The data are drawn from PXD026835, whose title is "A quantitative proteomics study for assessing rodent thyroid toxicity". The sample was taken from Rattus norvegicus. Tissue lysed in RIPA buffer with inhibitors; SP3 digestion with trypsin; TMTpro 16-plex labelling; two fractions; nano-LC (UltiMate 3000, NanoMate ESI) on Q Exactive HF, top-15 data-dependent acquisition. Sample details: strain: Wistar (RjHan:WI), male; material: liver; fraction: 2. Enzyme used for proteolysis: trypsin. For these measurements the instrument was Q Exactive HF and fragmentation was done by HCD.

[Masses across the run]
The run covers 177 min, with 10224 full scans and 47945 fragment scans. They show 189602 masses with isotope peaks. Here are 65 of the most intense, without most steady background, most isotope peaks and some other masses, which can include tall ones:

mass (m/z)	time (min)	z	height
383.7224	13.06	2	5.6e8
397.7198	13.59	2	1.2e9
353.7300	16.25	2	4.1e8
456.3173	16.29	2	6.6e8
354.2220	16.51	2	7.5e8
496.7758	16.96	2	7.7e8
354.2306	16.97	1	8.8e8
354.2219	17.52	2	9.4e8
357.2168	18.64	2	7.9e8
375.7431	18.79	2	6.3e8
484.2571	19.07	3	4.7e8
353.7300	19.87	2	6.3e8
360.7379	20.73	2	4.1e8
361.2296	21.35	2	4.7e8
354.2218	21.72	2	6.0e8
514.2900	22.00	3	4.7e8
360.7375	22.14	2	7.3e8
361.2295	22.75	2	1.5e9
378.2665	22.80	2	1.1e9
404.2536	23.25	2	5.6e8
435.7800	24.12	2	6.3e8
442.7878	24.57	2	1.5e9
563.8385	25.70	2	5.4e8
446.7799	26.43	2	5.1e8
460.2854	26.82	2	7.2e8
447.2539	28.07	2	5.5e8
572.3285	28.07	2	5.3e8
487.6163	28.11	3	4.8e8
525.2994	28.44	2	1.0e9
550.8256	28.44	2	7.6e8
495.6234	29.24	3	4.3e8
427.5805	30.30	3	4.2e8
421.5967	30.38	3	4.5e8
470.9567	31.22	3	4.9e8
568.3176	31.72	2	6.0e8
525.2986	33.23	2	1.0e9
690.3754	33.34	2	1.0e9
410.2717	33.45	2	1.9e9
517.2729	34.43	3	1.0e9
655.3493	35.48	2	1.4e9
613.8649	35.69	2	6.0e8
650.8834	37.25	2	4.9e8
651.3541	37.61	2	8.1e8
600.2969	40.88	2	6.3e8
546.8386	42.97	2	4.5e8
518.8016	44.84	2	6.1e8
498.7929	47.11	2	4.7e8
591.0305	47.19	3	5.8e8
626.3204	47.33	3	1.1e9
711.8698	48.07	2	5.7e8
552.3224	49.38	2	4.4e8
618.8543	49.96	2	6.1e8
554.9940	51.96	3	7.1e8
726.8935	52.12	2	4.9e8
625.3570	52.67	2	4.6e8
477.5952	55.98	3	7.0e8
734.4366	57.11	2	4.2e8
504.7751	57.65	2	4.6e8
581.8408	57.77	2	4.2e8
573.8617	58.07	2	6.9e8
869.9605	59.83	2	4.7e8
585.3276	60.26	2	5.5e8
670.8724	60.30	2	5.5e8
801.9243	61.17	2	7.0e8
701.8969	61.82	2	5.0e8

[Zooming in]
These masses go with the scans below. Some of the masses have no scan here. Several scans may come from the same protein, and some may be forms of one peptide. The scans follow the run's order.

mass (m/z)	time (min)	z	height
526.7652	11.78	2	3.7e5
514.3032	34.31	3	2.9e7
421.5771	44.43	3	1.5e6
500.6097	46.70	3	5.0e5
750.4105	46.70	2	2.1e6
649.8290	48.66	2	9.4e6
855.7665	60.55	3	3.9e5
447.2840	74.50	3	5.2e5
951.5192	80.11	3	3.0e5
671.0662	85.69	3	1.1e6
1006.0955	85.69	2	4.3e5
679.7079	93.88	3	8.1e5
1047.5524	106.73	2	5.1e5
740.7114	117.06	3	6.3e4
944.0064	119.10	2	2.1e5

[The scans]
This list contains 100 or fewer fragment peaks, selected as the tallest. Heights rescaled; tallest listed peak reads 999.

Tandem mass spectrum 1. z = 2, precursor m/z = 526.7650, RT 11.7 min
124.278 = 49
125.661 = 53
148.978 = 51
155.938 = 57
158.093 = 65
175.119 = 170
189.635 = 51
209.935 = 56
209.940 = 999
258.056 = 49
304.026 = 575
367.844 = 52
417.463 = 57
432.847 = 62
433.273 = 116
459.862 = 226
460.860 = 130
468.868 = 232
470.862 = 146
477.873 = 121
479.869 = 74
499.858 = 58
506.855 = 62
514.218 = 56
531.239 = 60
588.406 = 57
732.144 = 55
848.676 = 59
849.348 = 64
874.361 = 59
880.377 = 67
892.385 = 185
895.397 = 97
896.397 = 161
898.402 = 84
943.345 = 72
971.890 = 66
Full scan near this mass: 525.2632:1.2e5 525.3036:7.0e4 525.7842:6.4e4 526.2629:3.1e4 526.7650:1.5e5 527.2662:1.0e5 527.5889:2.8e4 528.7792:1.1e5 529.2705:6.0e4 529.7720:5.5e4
Assignment: no reliable match

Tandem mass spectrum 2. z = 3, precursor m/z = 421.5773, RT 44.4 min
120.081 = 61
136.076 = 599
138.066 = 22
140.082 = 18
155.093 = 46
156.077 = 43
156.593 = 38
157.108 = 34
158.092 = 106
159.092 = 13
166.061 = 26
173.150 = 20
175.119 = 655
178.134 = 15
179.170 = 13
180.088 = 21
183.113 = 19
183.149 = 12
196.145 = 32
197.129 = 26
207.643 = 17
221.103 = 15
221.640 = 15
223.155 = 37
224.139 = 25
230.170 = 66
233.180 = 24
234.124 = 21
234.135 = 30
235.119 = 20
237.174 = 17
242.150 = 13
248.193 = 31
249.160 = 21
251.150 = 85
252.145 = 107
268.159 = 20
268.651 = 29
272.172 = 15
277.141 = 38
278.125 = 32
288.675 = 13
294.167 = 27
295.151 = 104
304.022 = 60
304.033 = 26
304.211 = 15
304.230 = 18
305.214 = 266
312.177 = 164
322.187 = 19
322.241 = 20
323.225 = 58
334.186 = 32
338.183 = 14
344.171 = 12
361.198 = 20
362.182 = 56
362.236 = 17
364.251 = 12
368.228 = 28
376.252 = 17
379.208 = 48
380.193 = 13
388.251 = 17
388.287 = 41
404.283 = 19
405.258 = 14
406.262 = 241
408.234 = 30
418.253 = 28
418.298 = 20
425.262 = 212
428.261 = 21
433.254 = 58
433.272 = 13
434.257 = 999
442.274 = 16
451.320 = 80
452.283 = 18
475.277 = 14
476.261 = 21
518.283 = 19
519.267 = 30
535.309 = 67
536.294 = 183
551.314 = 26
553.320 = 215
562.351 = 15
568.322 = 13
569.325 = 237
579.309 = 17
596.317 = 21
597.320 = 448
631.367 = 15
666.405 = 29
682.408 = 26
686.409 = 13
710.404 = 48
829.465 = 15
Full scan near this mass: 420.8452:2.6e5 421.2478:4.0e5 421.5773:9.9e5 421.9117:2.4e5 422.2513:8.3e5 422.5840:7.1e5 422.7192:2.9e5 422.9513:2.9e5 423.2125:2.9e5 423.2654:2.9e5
Assignment: (+304.21)-EYIQLHR
Probability: 99%
Fragment matches: {"175.12": "y_1", "312.18": "y_2", "156.59": "y_2++", "425.26": "y_3", "553.32": "y_4", "666.41": "y_5", "829.47": "y_6", "434.26": "b_1", "597.32": "b_2", "710.40": "b_3", "157.11": "y_1-H2O", "158.09": "y_1-NH3", "294.17": "y_2-H2O", "295.15": "y_2-NH3", "408.23": "y_3-NH3", "535.31": "y_4-H2O", "536.29": "y_4-NH3", "268.65": "y_4-NH3++", "579.31": "b_2-H2O", "406.26": "a_1", "569.33": "a_2", "682.41": "a_3", "223.16": "internal LH-CO", "242.15": "internal IQ", "251.15": "internal LH", "379.21": "internal QLH", "136.08": "imm(Y)", "305.21": "intact tag"}

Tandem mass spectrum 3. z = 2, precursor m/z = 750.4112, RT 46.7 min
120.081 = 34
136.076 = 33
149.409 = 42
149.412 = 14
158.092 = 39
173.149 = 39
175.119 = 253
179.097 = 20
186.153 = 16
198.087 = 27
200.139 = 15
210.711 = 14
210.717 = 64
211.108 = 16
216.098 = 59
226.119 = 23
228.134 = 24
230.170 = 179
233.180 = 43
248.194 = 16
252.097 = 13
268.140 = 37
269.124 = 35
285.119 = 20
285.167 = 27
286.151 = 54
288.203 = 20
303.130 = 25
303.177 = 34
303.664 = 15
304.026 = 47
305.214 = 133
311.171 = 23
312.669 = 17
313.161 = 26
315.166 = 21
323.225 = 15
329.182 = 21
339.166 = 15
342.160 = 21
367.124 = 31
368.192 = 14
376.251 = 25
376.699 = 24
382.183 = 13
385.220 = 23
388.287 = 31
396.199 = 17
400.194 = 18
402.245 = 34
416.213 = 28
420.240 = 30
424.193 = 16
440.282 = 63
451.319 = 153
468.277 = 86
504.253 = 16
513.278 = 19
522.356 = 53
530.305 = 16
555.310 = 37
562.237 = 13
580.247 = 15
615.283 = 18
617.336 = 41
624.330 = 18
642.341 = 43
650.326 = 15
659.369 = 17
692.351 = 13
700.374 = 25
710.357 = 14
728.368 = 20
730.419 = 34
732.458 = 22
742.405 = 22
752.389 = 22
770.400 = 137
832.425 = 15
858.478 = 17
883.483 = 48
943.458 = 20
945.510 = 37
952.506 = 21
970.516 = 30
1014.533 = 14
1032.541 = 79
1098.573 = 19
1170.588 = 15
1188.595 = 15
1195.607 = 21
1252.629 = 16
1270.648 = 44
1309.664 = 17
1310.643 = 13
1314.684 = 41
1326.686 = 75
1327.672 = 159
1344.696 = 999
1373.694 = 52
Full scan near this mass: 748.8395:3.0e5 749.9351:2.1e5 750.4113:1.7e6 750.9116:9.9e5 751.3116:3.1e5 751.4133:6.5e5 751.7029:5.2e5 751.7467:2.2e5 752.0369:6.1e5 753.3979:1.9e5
Assignment: (+304.21)-YSSQLSQVQR
Probability: 99%
Fragment matches: {"175.12": "y_1", "303.18": "y_2", "402.25": "y_3", "530.31": "y_4", "617.34": "y_5", "730.42": "y_6", "858.48": "y_7", "945.51": "y_8", "1032.54": "y_9", "468.28": "b_1", "555.31": "b_2", "642.34": "b_3", "770.40": "b_4", "883.48": "b_5", "970.52": "b_6", "1098.57": "b_7", "158.09": "y_1-NH3", "285.17": "y_2-H2O", "286.15": "y_2-NH3", "385.22": "y_3-NH3", "513.28": "y_4-NH3", "1014.53": "y_9-H2O", "624.33": "b_3-H2O", "752.39": "b_4-H2O", "952.51": "b_6-H2O", "440.28": "a_1", "742.41": "a_4", "285.12": "internal SSQ-H2O", "303.13": "internal SSQ", "311.17": "internal SQL-H2O", "315.17": "internal SQV", "329.18": "internal SQL", "416.21": "internal SSQL", "136.08": "imm(Y)", "305.21": "intact tag"}

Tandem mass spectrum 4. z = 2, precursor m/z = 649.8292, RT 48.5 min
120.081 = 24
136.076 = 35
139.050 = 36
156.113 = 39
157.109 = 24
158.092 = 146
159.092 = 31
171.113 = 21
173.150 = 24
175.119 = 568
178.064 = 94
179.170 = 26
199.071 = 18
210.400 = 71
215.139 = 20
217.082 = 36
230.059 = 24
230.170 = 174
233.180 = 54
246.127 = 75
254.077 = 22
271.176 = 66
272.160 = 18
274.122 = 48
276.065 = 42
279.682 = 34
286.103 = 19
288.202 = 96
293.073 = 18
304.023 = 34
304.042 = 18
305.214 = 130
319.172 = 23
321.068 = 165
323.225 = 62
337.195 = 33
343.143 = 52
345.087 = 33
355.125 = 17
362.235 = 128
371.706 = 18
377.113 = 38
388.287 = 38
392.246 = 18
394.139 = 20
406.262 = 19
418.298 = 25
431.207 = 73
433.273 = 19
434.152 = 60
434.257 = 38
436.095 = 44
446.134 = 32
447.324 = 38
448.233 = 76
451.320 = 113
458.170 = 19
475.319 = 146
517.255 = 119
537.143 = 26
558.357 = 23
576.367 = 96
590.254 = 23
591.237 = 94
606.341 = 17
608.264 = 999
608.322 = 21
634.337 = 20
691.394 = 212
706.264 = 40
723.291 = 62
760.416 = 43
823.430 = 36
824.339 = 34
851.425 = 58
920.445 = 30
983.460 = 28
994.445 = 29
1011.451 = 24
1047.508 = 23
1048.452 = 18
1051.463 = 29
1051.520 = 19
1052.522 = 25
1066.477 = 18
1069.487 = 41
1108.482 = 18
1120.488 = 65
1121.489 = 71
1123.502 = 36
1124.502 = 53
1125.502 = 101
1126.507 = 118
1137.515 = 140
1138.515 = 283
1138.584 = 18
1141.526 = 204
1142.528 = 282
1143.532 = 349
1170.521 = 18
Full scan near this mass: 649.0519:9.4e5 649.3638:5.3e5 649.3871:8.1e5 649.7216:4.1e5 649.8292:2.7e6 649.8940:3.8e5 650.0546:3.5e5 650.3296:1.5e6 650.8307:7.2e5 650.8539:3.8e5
Assignment: (+304.21)-GLTDC(+57.02)C(+57.02)LR
Probability: 99%
Fragment matches: {"175.12": "y_1", "288.20": "y_2", "448.23": "y_3", "608.26": "y_4", "723.29": "y_5", "824.34": "y_6", "362.24": "b_1", "475.32": "b_2", "576.37": "b_3", "691.39": "b_4", "851.43": "b_5", "1011.45": "b_6", "157.11": "y_1-H2O", "158.09": "y_1-NH3", "271.18": "y_2-NH3", "431.21": "y_3-NH3", "590.25": "y_4-H2O", "591.24": "y_4-NH3", "706.26": "y_5-NH3", "558.36": "b_3-H2O", "447.32": "a_2", "823.43": "a_5", "983.46": "a_6", "199.07": "internal TD-H2O", "215.14": "internal LT", "217.08": "internal TD", "246.13": "internal C(+57.02)L-CO", "274.12": "internal C(+57.02)L", "276.07": "internal DC(+57.02)", "293.07": "internal C(+57.02)C(+57.02)-CO", "321.07": "internal C(+57.02)C(+57.02)", "377.11": "internal TDC(+57.02)", "434.15": "internal C(+57.02)C(+57.02)L", "436.10": "internal DC(+57.02)C(+57.02)", "537.14": "internal TDC(+57.02)C(+57.02)", "305.21": "intact tag"}

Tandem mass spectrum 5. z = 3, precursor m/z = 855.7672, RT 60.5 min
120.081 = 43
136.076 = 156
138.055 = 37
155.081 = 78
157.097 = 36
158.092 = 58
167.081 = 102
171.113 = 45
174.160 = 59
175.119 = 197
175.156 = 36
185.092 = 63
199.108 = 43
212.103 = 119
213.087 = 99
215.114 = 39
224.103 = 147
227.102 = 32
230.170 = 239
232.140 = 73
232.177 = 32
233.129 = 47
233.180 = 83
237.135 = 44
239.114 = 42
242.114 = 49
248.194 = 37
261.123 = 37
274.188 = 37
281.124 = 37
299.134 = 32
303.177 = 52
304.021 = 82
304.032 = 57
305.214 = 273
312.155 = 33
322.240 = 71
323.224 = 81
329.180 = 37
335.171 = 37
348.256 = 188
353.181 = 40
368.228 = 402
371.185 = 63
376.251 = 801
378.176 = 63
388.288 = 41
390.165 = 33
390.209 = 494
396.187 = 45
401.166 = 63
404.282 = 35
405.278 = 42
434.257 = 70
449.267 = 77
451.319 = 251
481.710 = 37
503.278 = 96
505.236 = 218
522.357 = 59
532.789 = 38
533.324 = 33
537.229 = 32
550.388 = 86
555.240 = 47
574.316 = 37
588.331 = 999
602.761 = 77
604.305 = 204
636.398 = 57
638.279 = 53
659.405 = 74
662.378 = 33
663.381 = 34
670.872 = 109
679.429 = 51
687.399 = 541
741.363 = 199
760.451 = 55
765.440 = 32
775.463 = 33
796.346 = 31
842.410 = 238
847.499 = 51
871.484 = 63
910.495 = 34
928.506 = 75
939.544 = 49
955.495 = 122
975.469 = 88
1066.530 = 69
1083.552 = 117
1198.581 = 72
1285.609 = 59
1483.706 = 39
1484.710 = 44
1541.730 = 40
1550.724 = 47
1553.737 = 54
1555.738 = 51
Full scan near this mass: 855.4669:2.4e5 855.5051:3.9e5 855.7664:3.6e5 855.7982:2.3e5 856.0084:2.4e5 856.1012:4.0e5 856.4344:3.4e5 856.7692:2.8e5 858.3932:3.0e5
Assignment: (+304.21)-APDVPSGPGPTSDQLTHVDSAGR
Probability: 99%
Fragment matches: {"175.12": "y_1", "232.14": "y_2", "303.18": "y_3", "390.21": "y_4", "505.24": "y_5", "604.31": "y_6", "741.36": "y_7", "371.19": "y_7++", "842.41": "y_8", "955.50": "y_9", "1083.55": "y_10", "1198.58": "y_11", "1285.61": "y_12", "1483.71": "y_14", "376.25": "b_1", "588.33": "b_3", "687.40": "b_4", "871.48": "b_6", "928.51": "b_7", "158.09": "y_1-NH3", "215.11": "y_2-NH3", "1066.53": "y_10-NH3", "910.50": "b_7-H2O", "348.26": "a_1", "659.41": "a_4", "155.08": "internal GP", "157.10": "internal PS-CO", "167.08": "internal PS-H2O", "171.11": "internal PT-CO", "185.09": "internal PS", "199.11": "internal PT", "212.10": "internal GPG", "213.09": "internal PD", "224.10": "internal PSG-H2O", "237.14": "internal HV", "239.11": "internal TH", "242.11": "internal PSG", "299.13": "internal SGPG", "312.16": "internal PDV", "353.18": "internal PGPT", "396.19": "internal PSGPG", "401.17": "internal PTSD", "555.24": "internal PGPTSD", "305.21": "intact tag", "1484.71": "y_14 13C"}

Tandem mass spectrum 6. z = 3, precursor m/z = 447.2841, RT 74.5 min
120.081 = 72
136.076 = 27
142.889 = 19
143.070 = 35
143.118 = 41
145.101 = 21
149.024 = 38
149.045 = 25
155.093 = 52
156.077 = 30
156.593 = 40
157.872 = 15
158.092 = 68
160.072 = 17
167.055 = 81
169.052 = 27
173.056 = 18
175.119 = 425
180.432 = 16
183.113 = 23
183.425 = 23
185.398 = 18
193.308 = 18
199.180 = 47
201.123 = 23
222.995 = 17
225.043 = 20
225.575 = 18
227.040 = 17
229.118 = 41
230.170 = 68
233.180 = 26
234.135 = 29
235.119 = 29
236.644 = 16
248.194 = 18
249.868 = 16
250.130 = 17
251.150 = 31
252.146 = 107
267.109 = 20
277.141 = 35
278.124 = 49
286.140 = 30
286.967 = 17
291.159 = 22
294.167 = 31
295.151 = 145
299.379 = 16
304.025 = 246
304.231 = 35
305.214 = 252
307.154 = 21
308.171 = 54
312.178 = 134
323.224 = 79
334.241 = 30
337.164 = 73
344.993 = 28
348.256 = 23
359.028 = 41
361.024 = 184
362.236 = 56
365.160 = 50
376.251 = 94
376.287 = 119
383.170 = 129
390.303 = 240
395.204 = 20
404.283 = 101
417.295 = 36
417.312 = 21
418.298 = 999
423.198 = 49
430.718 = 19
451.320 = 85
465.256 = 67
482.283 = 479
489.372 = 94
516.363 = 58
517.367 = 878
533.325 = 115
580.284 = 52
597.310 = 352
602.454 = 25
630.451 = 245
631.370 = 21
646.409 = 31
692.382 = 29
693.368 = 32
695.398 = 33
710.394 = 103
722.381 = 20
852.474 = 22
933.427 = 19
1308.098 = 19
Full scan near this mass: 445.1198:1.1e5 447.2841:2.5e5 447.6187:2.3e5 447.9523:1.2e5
Assignment: (+304.21)-LVLLDGIHR
Probability: 99%
Fragment matches: {"175.12": "y_1", "312.18": "y_2", "156.59": "y_2++", "482.28": "y_4", "597.31": "y_5", "710.39": "y_6", "418.30": "b_1", "517.37": "b_2", "630.45": "b_3", "158.09": "y_1-NH3", "294.17": "y_2-H2O", "295.15": "y_2-NH3", "465.26": "y_4-NH3", "580.28": "y_5-NH3", "692.38": "y_6-H2O", "693.37": "y_6-NH3", "390.30": "a_1", "489.37": "a_2", "602.45": "a_3", "173.06": "internal DG", "201.12": "internal LD-CO", "229.12": "internal LD", "251.15": "internal IH", "286.14": "internal LDG", "308.17": "internal GIH", "423.20": "internal DGIH", "305.21": "intact tag"}

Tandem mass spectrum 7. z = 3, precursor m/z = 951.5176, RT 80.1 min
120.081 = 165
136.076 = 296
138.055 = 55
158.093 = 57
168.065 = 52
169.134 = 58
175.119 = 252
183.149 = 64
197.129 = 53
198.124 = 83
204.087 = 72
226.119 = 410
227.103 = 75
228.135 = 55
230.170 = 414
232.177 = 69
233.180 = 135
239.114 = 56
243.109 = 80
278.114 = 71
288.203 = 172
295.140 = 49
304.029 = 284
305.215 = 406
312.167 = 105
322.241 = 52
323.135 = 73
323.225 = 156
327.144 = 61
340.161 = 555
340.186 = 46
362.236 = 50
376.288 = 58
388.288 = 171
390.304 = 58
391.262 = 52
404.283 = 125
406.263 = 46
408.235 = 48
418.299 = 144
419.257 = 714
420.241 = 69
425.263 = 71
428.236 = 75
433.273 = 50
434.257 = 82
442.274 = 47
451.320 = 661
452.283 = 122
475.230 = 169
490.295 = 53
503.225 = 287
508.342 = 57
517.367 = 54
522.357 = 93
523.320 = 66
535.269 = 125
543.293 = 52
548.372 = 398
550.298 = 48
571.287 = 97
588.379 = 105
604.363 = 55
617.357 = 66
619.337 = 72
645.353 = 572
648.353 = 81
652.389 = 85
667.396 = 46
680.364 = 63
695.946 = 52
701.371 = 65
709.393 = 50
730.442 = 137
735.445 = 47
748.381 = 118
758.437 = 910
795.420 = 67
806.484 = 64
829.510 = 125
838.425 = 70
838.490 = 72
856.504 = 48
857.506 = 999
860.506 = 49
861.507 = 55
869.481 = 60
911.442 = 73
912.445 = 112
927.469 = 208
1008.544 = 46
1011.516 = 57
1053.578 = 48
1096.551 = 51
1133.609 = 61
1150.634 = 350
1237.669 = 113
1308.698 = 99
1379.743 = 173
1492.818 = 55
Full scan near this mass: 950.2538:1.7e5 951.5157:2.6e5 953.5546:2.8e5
Assignment: (+304.21)-NPELVPQNYIAASPSQSVVQHLR selected as M+1
Probability: 99%
Fragment matches: {"175.12": "y_1", "288.20": "y_2", "425.26": "y_3", "652.39": "y_5", "838.49": "y_7", "1053.58": "y_9", "1150.63": "y_10", "1237.67": "y_11", "619.34": "y_11++", "1308.70": "y_12", "1379.74": "y_13", "1492.82": "y_14", "419.26": "b_1", "645.35": "b_3", "758.44": "b_4", "857.51": "b_5", "158.09": "y_1-NH3", "408.24": "y_3-NH3", "1133.61": "y_10-NH3", "391.26": "a_1", "617.36": "a_3", "730.44": "a_4", "829.51": "a_5", "340.16": "internal PQN", "340.19": "internal PEL", "503.23": "internal PQNY", "136.08": "imm(Y)", "305.22": "intact tag"}

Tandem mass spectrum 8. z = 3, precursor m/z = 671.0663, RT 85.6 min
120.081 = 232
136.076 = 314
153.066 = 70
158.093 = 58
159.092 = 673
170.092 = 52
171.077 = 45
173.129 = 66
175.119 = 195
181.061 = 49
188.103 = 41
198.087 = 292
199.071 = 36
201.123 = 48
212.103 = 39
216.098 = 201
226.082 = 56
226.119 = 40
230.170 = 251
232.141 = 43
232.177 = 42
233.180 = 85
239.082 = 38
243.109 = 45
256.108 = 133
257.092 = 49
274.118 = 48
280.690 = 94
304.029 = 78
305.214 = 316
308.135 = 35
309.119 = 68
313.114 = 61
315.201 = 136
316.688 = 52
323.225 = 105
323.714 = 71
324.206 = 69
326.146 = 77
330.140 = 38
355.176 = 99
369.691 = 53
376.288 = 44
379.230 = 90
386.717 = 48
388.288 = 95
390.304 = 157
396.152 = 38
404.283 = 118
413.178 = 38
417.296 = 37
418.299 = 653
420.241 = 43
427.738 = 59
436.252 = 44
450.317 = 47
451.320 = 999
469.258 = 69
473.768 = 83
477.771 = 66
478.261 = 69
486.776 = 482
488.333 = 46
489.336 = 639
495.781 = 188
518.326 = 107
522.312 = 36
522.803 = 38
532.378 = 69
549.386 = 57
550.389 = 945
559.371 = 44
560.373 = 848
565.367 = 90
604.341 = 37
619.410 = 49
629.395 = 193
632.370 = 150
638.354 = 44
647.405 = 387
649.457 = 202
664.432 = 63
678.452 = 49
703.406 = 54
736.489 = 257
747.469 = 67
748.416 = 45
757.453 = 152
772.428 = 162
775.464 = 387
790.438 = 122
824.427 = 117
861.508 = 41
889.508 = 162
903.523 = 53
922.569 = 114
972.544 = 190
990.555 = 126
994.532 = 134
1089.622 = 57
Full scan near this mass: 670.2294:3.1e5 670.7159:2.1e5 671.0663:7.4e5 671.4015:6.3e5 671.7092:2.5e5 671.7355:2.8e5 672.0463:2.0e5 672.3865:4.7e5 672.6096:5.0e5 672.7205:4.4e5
Assignment: (+304.21)-IAASQNTVWSVVK(+304.21)
Probability: 99%
Fragment matches: {"451.32": "y_1", "550.39": "y_2", "649.46": "y_3", "736.49": "y_4", "922.57": "y_5", "418.30": "b_1", "489.34": "b_2", "560.37": "b_3", "647.41": "b_4", "775.46": "b_5", "889.51": "b_6", "990.56": "b_7", "1089.62": "b_8", "629.40": "b_4-H2O", "757.45": "b_5-H2O", "972.54": "b_7-H2O", "390.30": "a_1", "532.38": "a_3", "619.41": "a_4", "747.47": "a_5", "861.51": "a_6", "173.13": "internal TV-CO", "188.10": "internal SQ-CO", "198.09": "internal SQ-H2O", "201.12": "internal TV", "216.10": "internal SQ", "243.11": "internal QN", "256.11": "internal WS-H2O", "274.12": "internal WS", "330.14": "internal SQN", "159.09": "imm(W)", "305.21": "intact tag"}

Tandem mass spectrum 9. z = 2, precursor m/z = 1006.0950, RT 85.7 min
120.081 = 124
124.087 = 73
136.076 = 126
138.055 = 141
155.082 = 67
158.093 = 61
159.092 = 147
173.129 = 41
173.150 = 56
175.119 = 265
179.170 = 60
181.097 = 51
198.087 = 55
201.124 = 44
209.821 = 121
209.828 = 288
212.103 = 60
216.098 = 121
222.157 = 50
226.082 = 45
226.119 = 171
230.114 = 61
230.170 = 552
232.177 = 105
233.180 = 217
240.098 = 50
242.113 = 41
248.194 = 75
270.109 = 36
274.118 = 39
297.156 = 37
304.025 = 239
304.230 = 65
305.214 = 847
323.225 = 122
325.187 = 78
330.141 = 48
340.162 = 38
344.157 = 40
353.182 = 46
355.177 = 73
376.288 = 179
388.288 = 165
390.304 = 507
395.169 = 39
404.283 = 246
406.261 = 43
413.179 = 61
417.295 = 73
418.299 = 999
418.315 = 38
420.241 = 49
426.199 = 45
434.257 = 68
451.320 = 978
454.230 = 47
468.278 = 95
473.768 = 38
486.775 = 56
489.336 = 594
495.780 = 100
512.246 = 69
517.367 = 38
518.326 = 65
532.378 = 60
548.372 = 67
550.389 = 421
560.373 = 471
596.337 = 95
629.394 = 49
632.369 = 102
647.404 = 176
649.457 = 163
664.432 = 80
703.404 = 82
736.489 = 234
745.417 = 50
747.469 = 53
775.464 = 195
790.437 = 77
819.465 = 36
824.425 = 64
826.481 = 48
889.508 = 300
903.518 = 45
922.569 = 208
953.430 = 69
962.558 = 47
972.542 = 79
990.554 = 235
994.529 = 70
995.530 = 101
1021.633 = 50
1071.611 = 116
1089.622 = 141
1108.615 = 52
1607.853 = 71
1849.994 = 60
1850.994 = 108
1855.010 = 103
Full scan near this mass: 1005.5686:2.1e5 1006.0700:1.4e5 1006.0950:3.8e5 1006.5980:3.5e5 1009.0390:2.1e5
The same neutral mass as scan 8, in a different charge state and at about the same time. Shared peaks include that scan's b_6, b_7, b_8, y_1, y_2, y_3, y_4 and y_5.
Assignment: (+304.21)-IAASQNTVWSVVK(+304.21)
Probability: 99%
Fragment matches: {"451.32": "y_1", "550.39": "y_2", "649.46": "y_3", "736.49": "y_4", "922.57": "y_5", "1021.63": "y_6", "418.30": "b_1", "489.34": "b_2", "560.37": "b_3", "647.40": "b_4", "775.46": "b_5", "889.51": "b_6", "990.55": "b_7", "1089.62": "b_8", "629.39": "b_4-H2O", "972.54": "b_7-H2O", "1071.61": "b_8-H2O", "390.30": "a_1", "532.38": "a_3", "747.47": "a_5", "962.56": "a_7", "173.13": "internal TV-CO", "198.09": "internal SQ-H2O", "201.12": "internal TV", "212.10": "internal AAS-H2O", "216.10": "internal SQ", "230.11": "internal AAS", "274.12": "internal WS", "330.14": "internal SQN", "344.16": "internal QNT", "159.09": "imm(W)", "305.21": "intact tag"}

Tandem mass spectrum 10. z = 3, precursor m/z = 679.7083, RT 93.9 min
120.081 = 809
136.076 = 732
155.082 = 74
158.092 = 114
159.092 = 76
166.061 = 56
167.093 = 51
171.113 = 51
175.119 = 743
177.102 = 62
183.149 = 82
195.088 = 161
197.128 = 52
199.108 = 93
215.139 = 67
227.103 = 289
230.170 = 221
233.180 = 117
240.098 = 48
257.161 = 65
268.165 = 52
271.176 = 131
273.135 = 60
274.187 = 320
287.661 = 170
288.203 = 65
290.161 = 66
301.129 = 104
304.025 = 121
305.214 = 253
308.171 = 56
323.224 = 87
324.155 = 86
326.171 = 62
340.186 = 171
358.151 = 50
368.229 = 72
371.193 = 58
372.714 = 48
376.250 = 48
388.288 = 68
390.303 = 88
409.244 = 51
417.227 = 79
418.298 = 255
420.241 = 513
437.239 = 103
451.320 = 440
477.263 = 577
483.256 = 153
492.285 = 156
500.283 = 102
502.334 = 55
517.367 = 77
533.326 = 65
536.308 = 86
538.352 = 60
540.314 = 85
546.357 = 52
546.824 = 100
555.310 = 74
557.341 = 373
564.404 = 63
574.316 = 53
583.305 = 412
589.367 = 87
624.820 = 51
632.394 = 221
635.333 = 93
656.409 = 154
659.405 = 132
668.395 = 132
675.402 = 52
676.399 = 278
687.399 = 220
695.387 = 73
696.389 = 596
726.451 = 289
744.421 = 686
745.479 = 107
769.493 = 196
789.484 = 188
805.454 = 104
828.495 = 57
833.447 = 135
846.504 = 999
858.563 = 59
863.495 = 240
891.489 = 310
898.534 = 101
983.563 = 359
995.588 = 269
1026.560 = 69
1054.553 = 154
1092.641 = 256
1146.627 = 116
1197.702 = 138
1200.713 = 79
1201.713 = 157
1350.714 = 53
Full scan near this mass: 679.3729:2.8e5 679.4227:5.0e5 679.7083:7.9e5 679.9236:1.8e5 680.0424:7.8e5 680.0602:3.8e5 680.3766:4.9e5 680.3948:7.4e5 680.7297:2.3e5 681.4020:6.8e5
Assignment: (+304.21)-DGPLGFYHGLSSTLLR
Probability: 99%
Fragment matches: {"175.12": "y_1", "288.20": "y_2", "502.33": "y_4", "589.37": "y_5", "676.40": "y_6", "789.48": "y_7", "846.50": "y_8", "983.56": "y_9", "492.29": "y_9++", "1146.63": "y_10", "1350.71": "y_12", "420.24": "b_1", "477.26": "b_2", "574.32": "b_3", "687.40": "b_4", "744.42": "b_5", "891.49": "b_6", "1054.55": "b_7", "624.82": "b_9++", "158.09": "y_1-NH3", "271.18": "y_2-NH3", "828.50": "y_8-H2O", "659.41": "a_4", "863.50": "a_6", "1026.56": "a_7", "155.08": "internal GP", "167.09": "internal HG-CO", "171.11": "internal LG", "195.09": "internal HG", "197.13": "internal TL-H2O", "215.14": "internal TL", "268.17": "internal GPL", "273.14": "internal YH-CO", "301.13": "internal YH", "308.17": "internal HGL", "358.15": "internal YHG", "120.08": "imm(F)", "136.08": "imm(Y)", "305.21": "intact tag"}
Looks chimeric with: (+304.21)-DYLHLPPEIVPATLR, 3+, precursor 680.06. Ions: y_5 557.34, b_2 583.31, y_6 656.41, b_3 696.39, y_7 769.49, b_4 833.45, y_8 898.53, y_9 995.59, y_10 1092.64

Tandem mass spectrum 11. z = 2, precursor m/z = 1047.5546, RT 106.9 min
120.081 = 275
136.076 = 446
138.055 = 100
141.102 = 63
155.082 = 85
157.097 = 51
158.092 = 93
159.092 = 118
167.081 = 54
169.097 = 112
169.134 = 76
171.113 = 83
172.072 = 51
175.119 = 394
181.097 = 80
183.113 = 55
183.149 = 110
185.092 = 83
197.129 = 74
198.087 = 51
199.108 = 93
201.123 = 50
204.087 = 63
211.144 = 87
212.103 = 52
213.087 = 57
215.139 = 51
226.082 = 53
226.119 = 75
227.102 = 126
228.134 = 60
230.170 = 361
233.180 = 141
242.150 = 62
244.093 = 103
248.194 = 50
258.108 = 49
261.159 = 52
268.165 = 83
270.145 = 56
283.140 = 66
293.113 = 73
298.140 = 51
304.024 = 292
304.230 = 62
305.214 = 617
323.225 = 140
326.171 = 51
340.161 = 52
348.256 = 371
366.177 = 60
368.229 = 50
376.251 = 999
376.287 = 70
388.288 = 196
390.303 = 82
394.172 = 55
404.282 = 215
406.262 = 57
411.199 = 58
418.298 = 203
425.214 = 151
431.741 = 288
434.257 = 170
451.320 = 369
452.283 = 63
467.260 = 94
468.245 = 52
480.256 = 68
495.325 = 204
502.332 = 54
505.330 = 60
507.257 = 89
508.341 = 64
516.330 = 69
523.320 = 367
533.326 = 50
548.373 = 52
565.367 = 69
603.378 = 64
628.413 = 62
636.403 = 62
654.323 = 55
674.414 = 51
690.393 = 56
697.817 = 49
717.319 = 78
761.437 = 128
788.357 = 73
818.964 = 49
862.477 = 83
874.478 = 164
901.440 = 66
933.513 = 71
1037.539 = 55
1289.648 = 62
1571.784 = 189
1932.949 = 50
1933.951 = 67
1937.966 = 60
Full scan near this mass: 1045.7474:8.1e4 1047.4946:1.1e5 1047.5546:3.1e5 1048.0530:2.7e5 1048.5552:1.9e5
Assignment: (+304.21)-AFPANGALFLAYEYSR
Probability: 99%
Fragment matches: {"175.12": "y_1", "425.21": "y_3", "717.32": "y_5", "788.36": "y_6", "901.44": "y_7", "1289.65": "y_11", "1571.78": "y_14", "376.25": "b_1", "523.32": "b_2", "862.48": "b_6", "933.51": "b_7", "158.09": "y_1-NH3", "348.26": "a_1", "495.33": "a_2", "242.15": "internal GAL", "283.14": "internal PAN", "340.16": "internal PANG", "411.20": "internal PANGA", "120.08": "imm(F)", "136.08": "imm(Y)", "305.21": "intact tag"}

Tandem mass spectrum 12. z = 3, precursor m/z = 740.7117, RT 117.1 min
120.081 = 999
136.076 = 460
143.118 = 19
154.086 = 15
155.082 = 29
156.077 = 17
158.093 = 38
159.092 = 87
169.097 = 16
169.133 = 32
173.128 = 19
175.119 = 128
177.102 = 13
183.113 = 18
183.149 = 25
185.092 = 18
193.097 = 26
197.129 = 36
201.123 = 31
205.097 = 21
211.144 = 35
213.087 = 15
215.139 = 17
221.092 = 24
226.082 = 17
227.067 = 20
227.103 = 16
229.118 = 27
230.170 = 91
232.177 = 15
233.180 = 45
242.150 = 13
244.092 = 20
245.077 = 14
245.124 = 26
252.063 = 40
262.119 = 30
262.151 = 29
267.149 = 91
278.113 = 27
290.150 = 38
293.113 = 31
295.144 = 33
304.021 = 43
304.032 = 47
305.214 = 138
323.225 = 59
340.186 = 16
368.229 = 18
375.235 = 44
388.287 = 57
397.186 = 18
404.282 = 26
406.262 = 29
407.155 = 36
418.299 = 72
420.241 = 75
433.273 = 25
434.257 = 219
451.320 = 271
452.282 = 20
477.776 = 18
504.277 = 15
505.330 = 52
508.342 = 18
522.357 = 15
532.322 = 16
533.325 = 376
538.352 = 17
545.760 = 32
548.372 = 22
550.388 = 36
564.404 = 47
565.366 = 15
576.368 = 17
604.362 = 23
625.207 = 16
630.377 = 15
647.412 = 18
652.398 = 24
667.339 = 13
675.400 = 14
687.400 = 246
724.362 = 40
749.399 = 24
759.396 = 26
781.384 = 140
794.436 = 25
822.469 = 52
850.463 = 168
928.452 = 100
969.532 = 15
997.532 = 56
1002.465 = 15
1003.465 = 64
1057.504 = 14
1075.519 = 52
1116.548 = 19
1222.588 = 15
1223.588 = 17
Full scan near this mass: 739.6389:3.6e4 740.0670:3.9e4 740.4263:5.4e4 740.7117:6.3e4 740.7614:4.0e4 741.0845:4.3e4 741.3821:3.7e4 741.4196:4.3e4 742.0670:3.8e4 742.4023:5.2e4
Assignment: (+304.21)-EVPGYFFFFGGYELSR selected as M+1
Probability: 99%
Fragment matches: {"175.12": "y_1", "262.15": "y_2", "375.24": "y_3", "504.28": "y_4", "667.34": "y_5", "724.36": "y_6", "781.38": "y_7", "928.45": "y_8", "1075.52": "y_9", "1222.59": "y_10", "434.26": "b_1", "533.33": "b_2", "630.38": "b_3", "687.40": "b_4", "850.46": "b_5", "997.53": "b_6", "158.09": "y_1-NH3", "245.12": "y_2-NH3", "1057.50": "y_9-H2O", "406.26": "a_1", "505.33": "a_2", "822.47": "a_5", "969.53": "a_6", "155.08": "internal PG", "169.13": "internal VP-CO", "173.13": "internal LS-CO", "177.10": "internal FG-CO", "183.11": "internal LS-H2O", "193.10": "internal GY-CO", "197.13": "internal VP", "201.12": "internal LS", "205.10": "internal FG", "221.09": "internal GY", "262.12": "internal FGG", "267.15": "internal FF-CO", "278.11": "internal GGY", "293.11": "internal YE", "295.14": "internal FF", "407.16": "internal GGYE", "120.08": "imm(F)", "136.08": "imm(Y)", "305.21": "intact tag", "1223.59": "y_10 13C"}

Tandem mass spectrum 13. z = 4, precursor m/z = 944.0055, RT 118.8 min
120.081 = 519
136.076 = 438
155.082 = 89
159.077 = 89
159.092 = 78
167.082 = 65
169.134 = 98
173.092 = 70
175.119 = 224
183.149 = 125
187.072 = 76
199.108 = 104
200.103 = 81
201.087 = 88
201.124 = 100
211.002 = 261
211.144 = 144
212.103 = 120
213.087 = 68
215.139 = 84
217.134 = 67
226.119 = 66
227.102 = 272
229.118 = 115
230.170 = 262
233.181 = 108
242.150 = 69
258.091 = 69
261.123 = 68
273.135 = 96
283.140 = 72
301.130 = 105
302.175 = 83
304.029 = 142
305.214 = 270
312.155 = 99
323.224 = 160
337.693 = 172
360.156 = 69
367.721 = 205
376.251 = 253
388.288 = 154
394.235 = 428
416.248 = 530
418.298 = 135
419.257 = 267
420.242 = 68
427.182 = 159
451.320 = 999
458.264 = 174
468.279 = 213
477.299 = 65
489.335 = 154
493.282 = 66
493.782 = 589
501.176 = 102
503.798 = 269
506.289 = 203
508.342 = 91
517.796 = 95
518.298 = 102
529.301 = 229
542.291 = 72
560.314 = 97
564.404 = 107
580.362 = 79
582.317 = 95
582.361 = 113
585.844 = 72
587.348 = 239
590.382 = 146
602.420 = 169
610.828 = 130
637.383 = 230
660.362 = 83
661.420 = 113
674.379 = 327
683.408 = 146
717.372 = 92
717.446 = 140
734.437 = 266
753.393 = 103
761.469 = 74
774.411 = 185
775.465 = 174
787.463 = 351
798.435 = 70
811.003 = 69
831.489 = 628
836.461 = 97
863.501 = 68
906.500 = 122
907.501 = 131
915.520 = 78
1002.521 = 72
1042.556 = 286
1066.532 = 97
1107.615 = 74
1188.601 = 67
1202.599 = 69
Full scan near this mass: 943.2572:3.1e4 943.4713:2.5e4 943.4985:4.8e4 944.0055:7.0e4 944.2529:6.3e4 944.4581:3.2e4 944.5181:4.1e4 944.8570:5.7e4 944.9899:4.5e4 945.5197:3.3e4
Assignment: (+304.21)-SNPAIQAAIDLTAGAAGGTAC(+57.02)VLTGQP(+15.99)FDTMK(+304.21) selected as M+1
Probability: 85%
Fragment matches: {"451.32": "y_1", "582.36": "y_2", "683.41": "y_3", "798.44": "y_4", "506.29": "b_2", "674.38": "b_4", "787.46": "b_5", "915.52": "b_6", "120.08": "imm(F)", "305.21": "intact tag"}

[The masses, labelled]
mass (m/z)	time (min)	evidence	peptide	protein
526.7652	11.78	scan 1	not assigned	-
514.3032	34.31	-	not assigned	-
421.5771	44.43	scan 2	(+304.21)-EYIQLHR	Vwa8
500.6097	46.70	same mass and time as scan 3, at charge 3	(+304.21)-YSSQLSQVQR	-
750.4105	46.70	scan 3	(+304.21)-YSSQLSQVQR	-
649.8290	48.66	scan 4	(+304.21)-GLTDC(+57.02)C(+57.02)LR	Slc25a15
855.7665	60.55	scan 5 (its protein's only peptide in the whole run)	(+304.21)-APDVPSGPGPTSDQLTHVDSAGR	Mocs1 (rests on one peptide)
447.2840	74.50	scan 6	(+304.21)-LVLLDGIHR	Vwa8
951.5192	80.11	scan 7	(+304.21)-NPELVPQNYIAASPSQSVVQHLR selected as M+1	Vwa8
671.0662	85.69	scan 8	(+304.21)-IAASQNTVWSVVK(+304.21)	Slc25a15
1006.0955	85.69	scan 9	(+304.21)-IAASQNTVWSVVK(+304.21)	Slc25a15
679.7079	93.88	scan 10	(+304.21)-DGPLGFYHGLSSTLLR	Slc25a15
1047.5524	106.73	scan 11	(+304.21)-AFPANGALFLAYEYSR	Slc25a15
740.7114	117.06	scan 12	(+304.21)-EVPGYFFFFGGYELSR selected as M+1	Slc25a15
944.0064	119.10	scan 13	(+304.21)-SNPAIQAAIDLTAGAAGGTAC(+57.02)VLTGQP(+15.99)FDTMK(+304.21) selected as M+1	Slc25a15

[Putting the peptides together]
- Scans 2, 6 and 7: 3 peptides of von Willebrand factor A domain-containing protein 8 (Vwa8, A0A0G2K3W1). These scans cover residues 71-93, 509-517 and 802-808 of its 1905 residues.
- Scans 4, 8, 9, 10, 11, 12 and 13: 6 peptides of Mitochondrial ornithine transporter 1 (Slc25a15, A0A0G2K309). These scans cover residues 3-34, 46-53, 146-158, 164-195 and 276-291 of its 301 residues.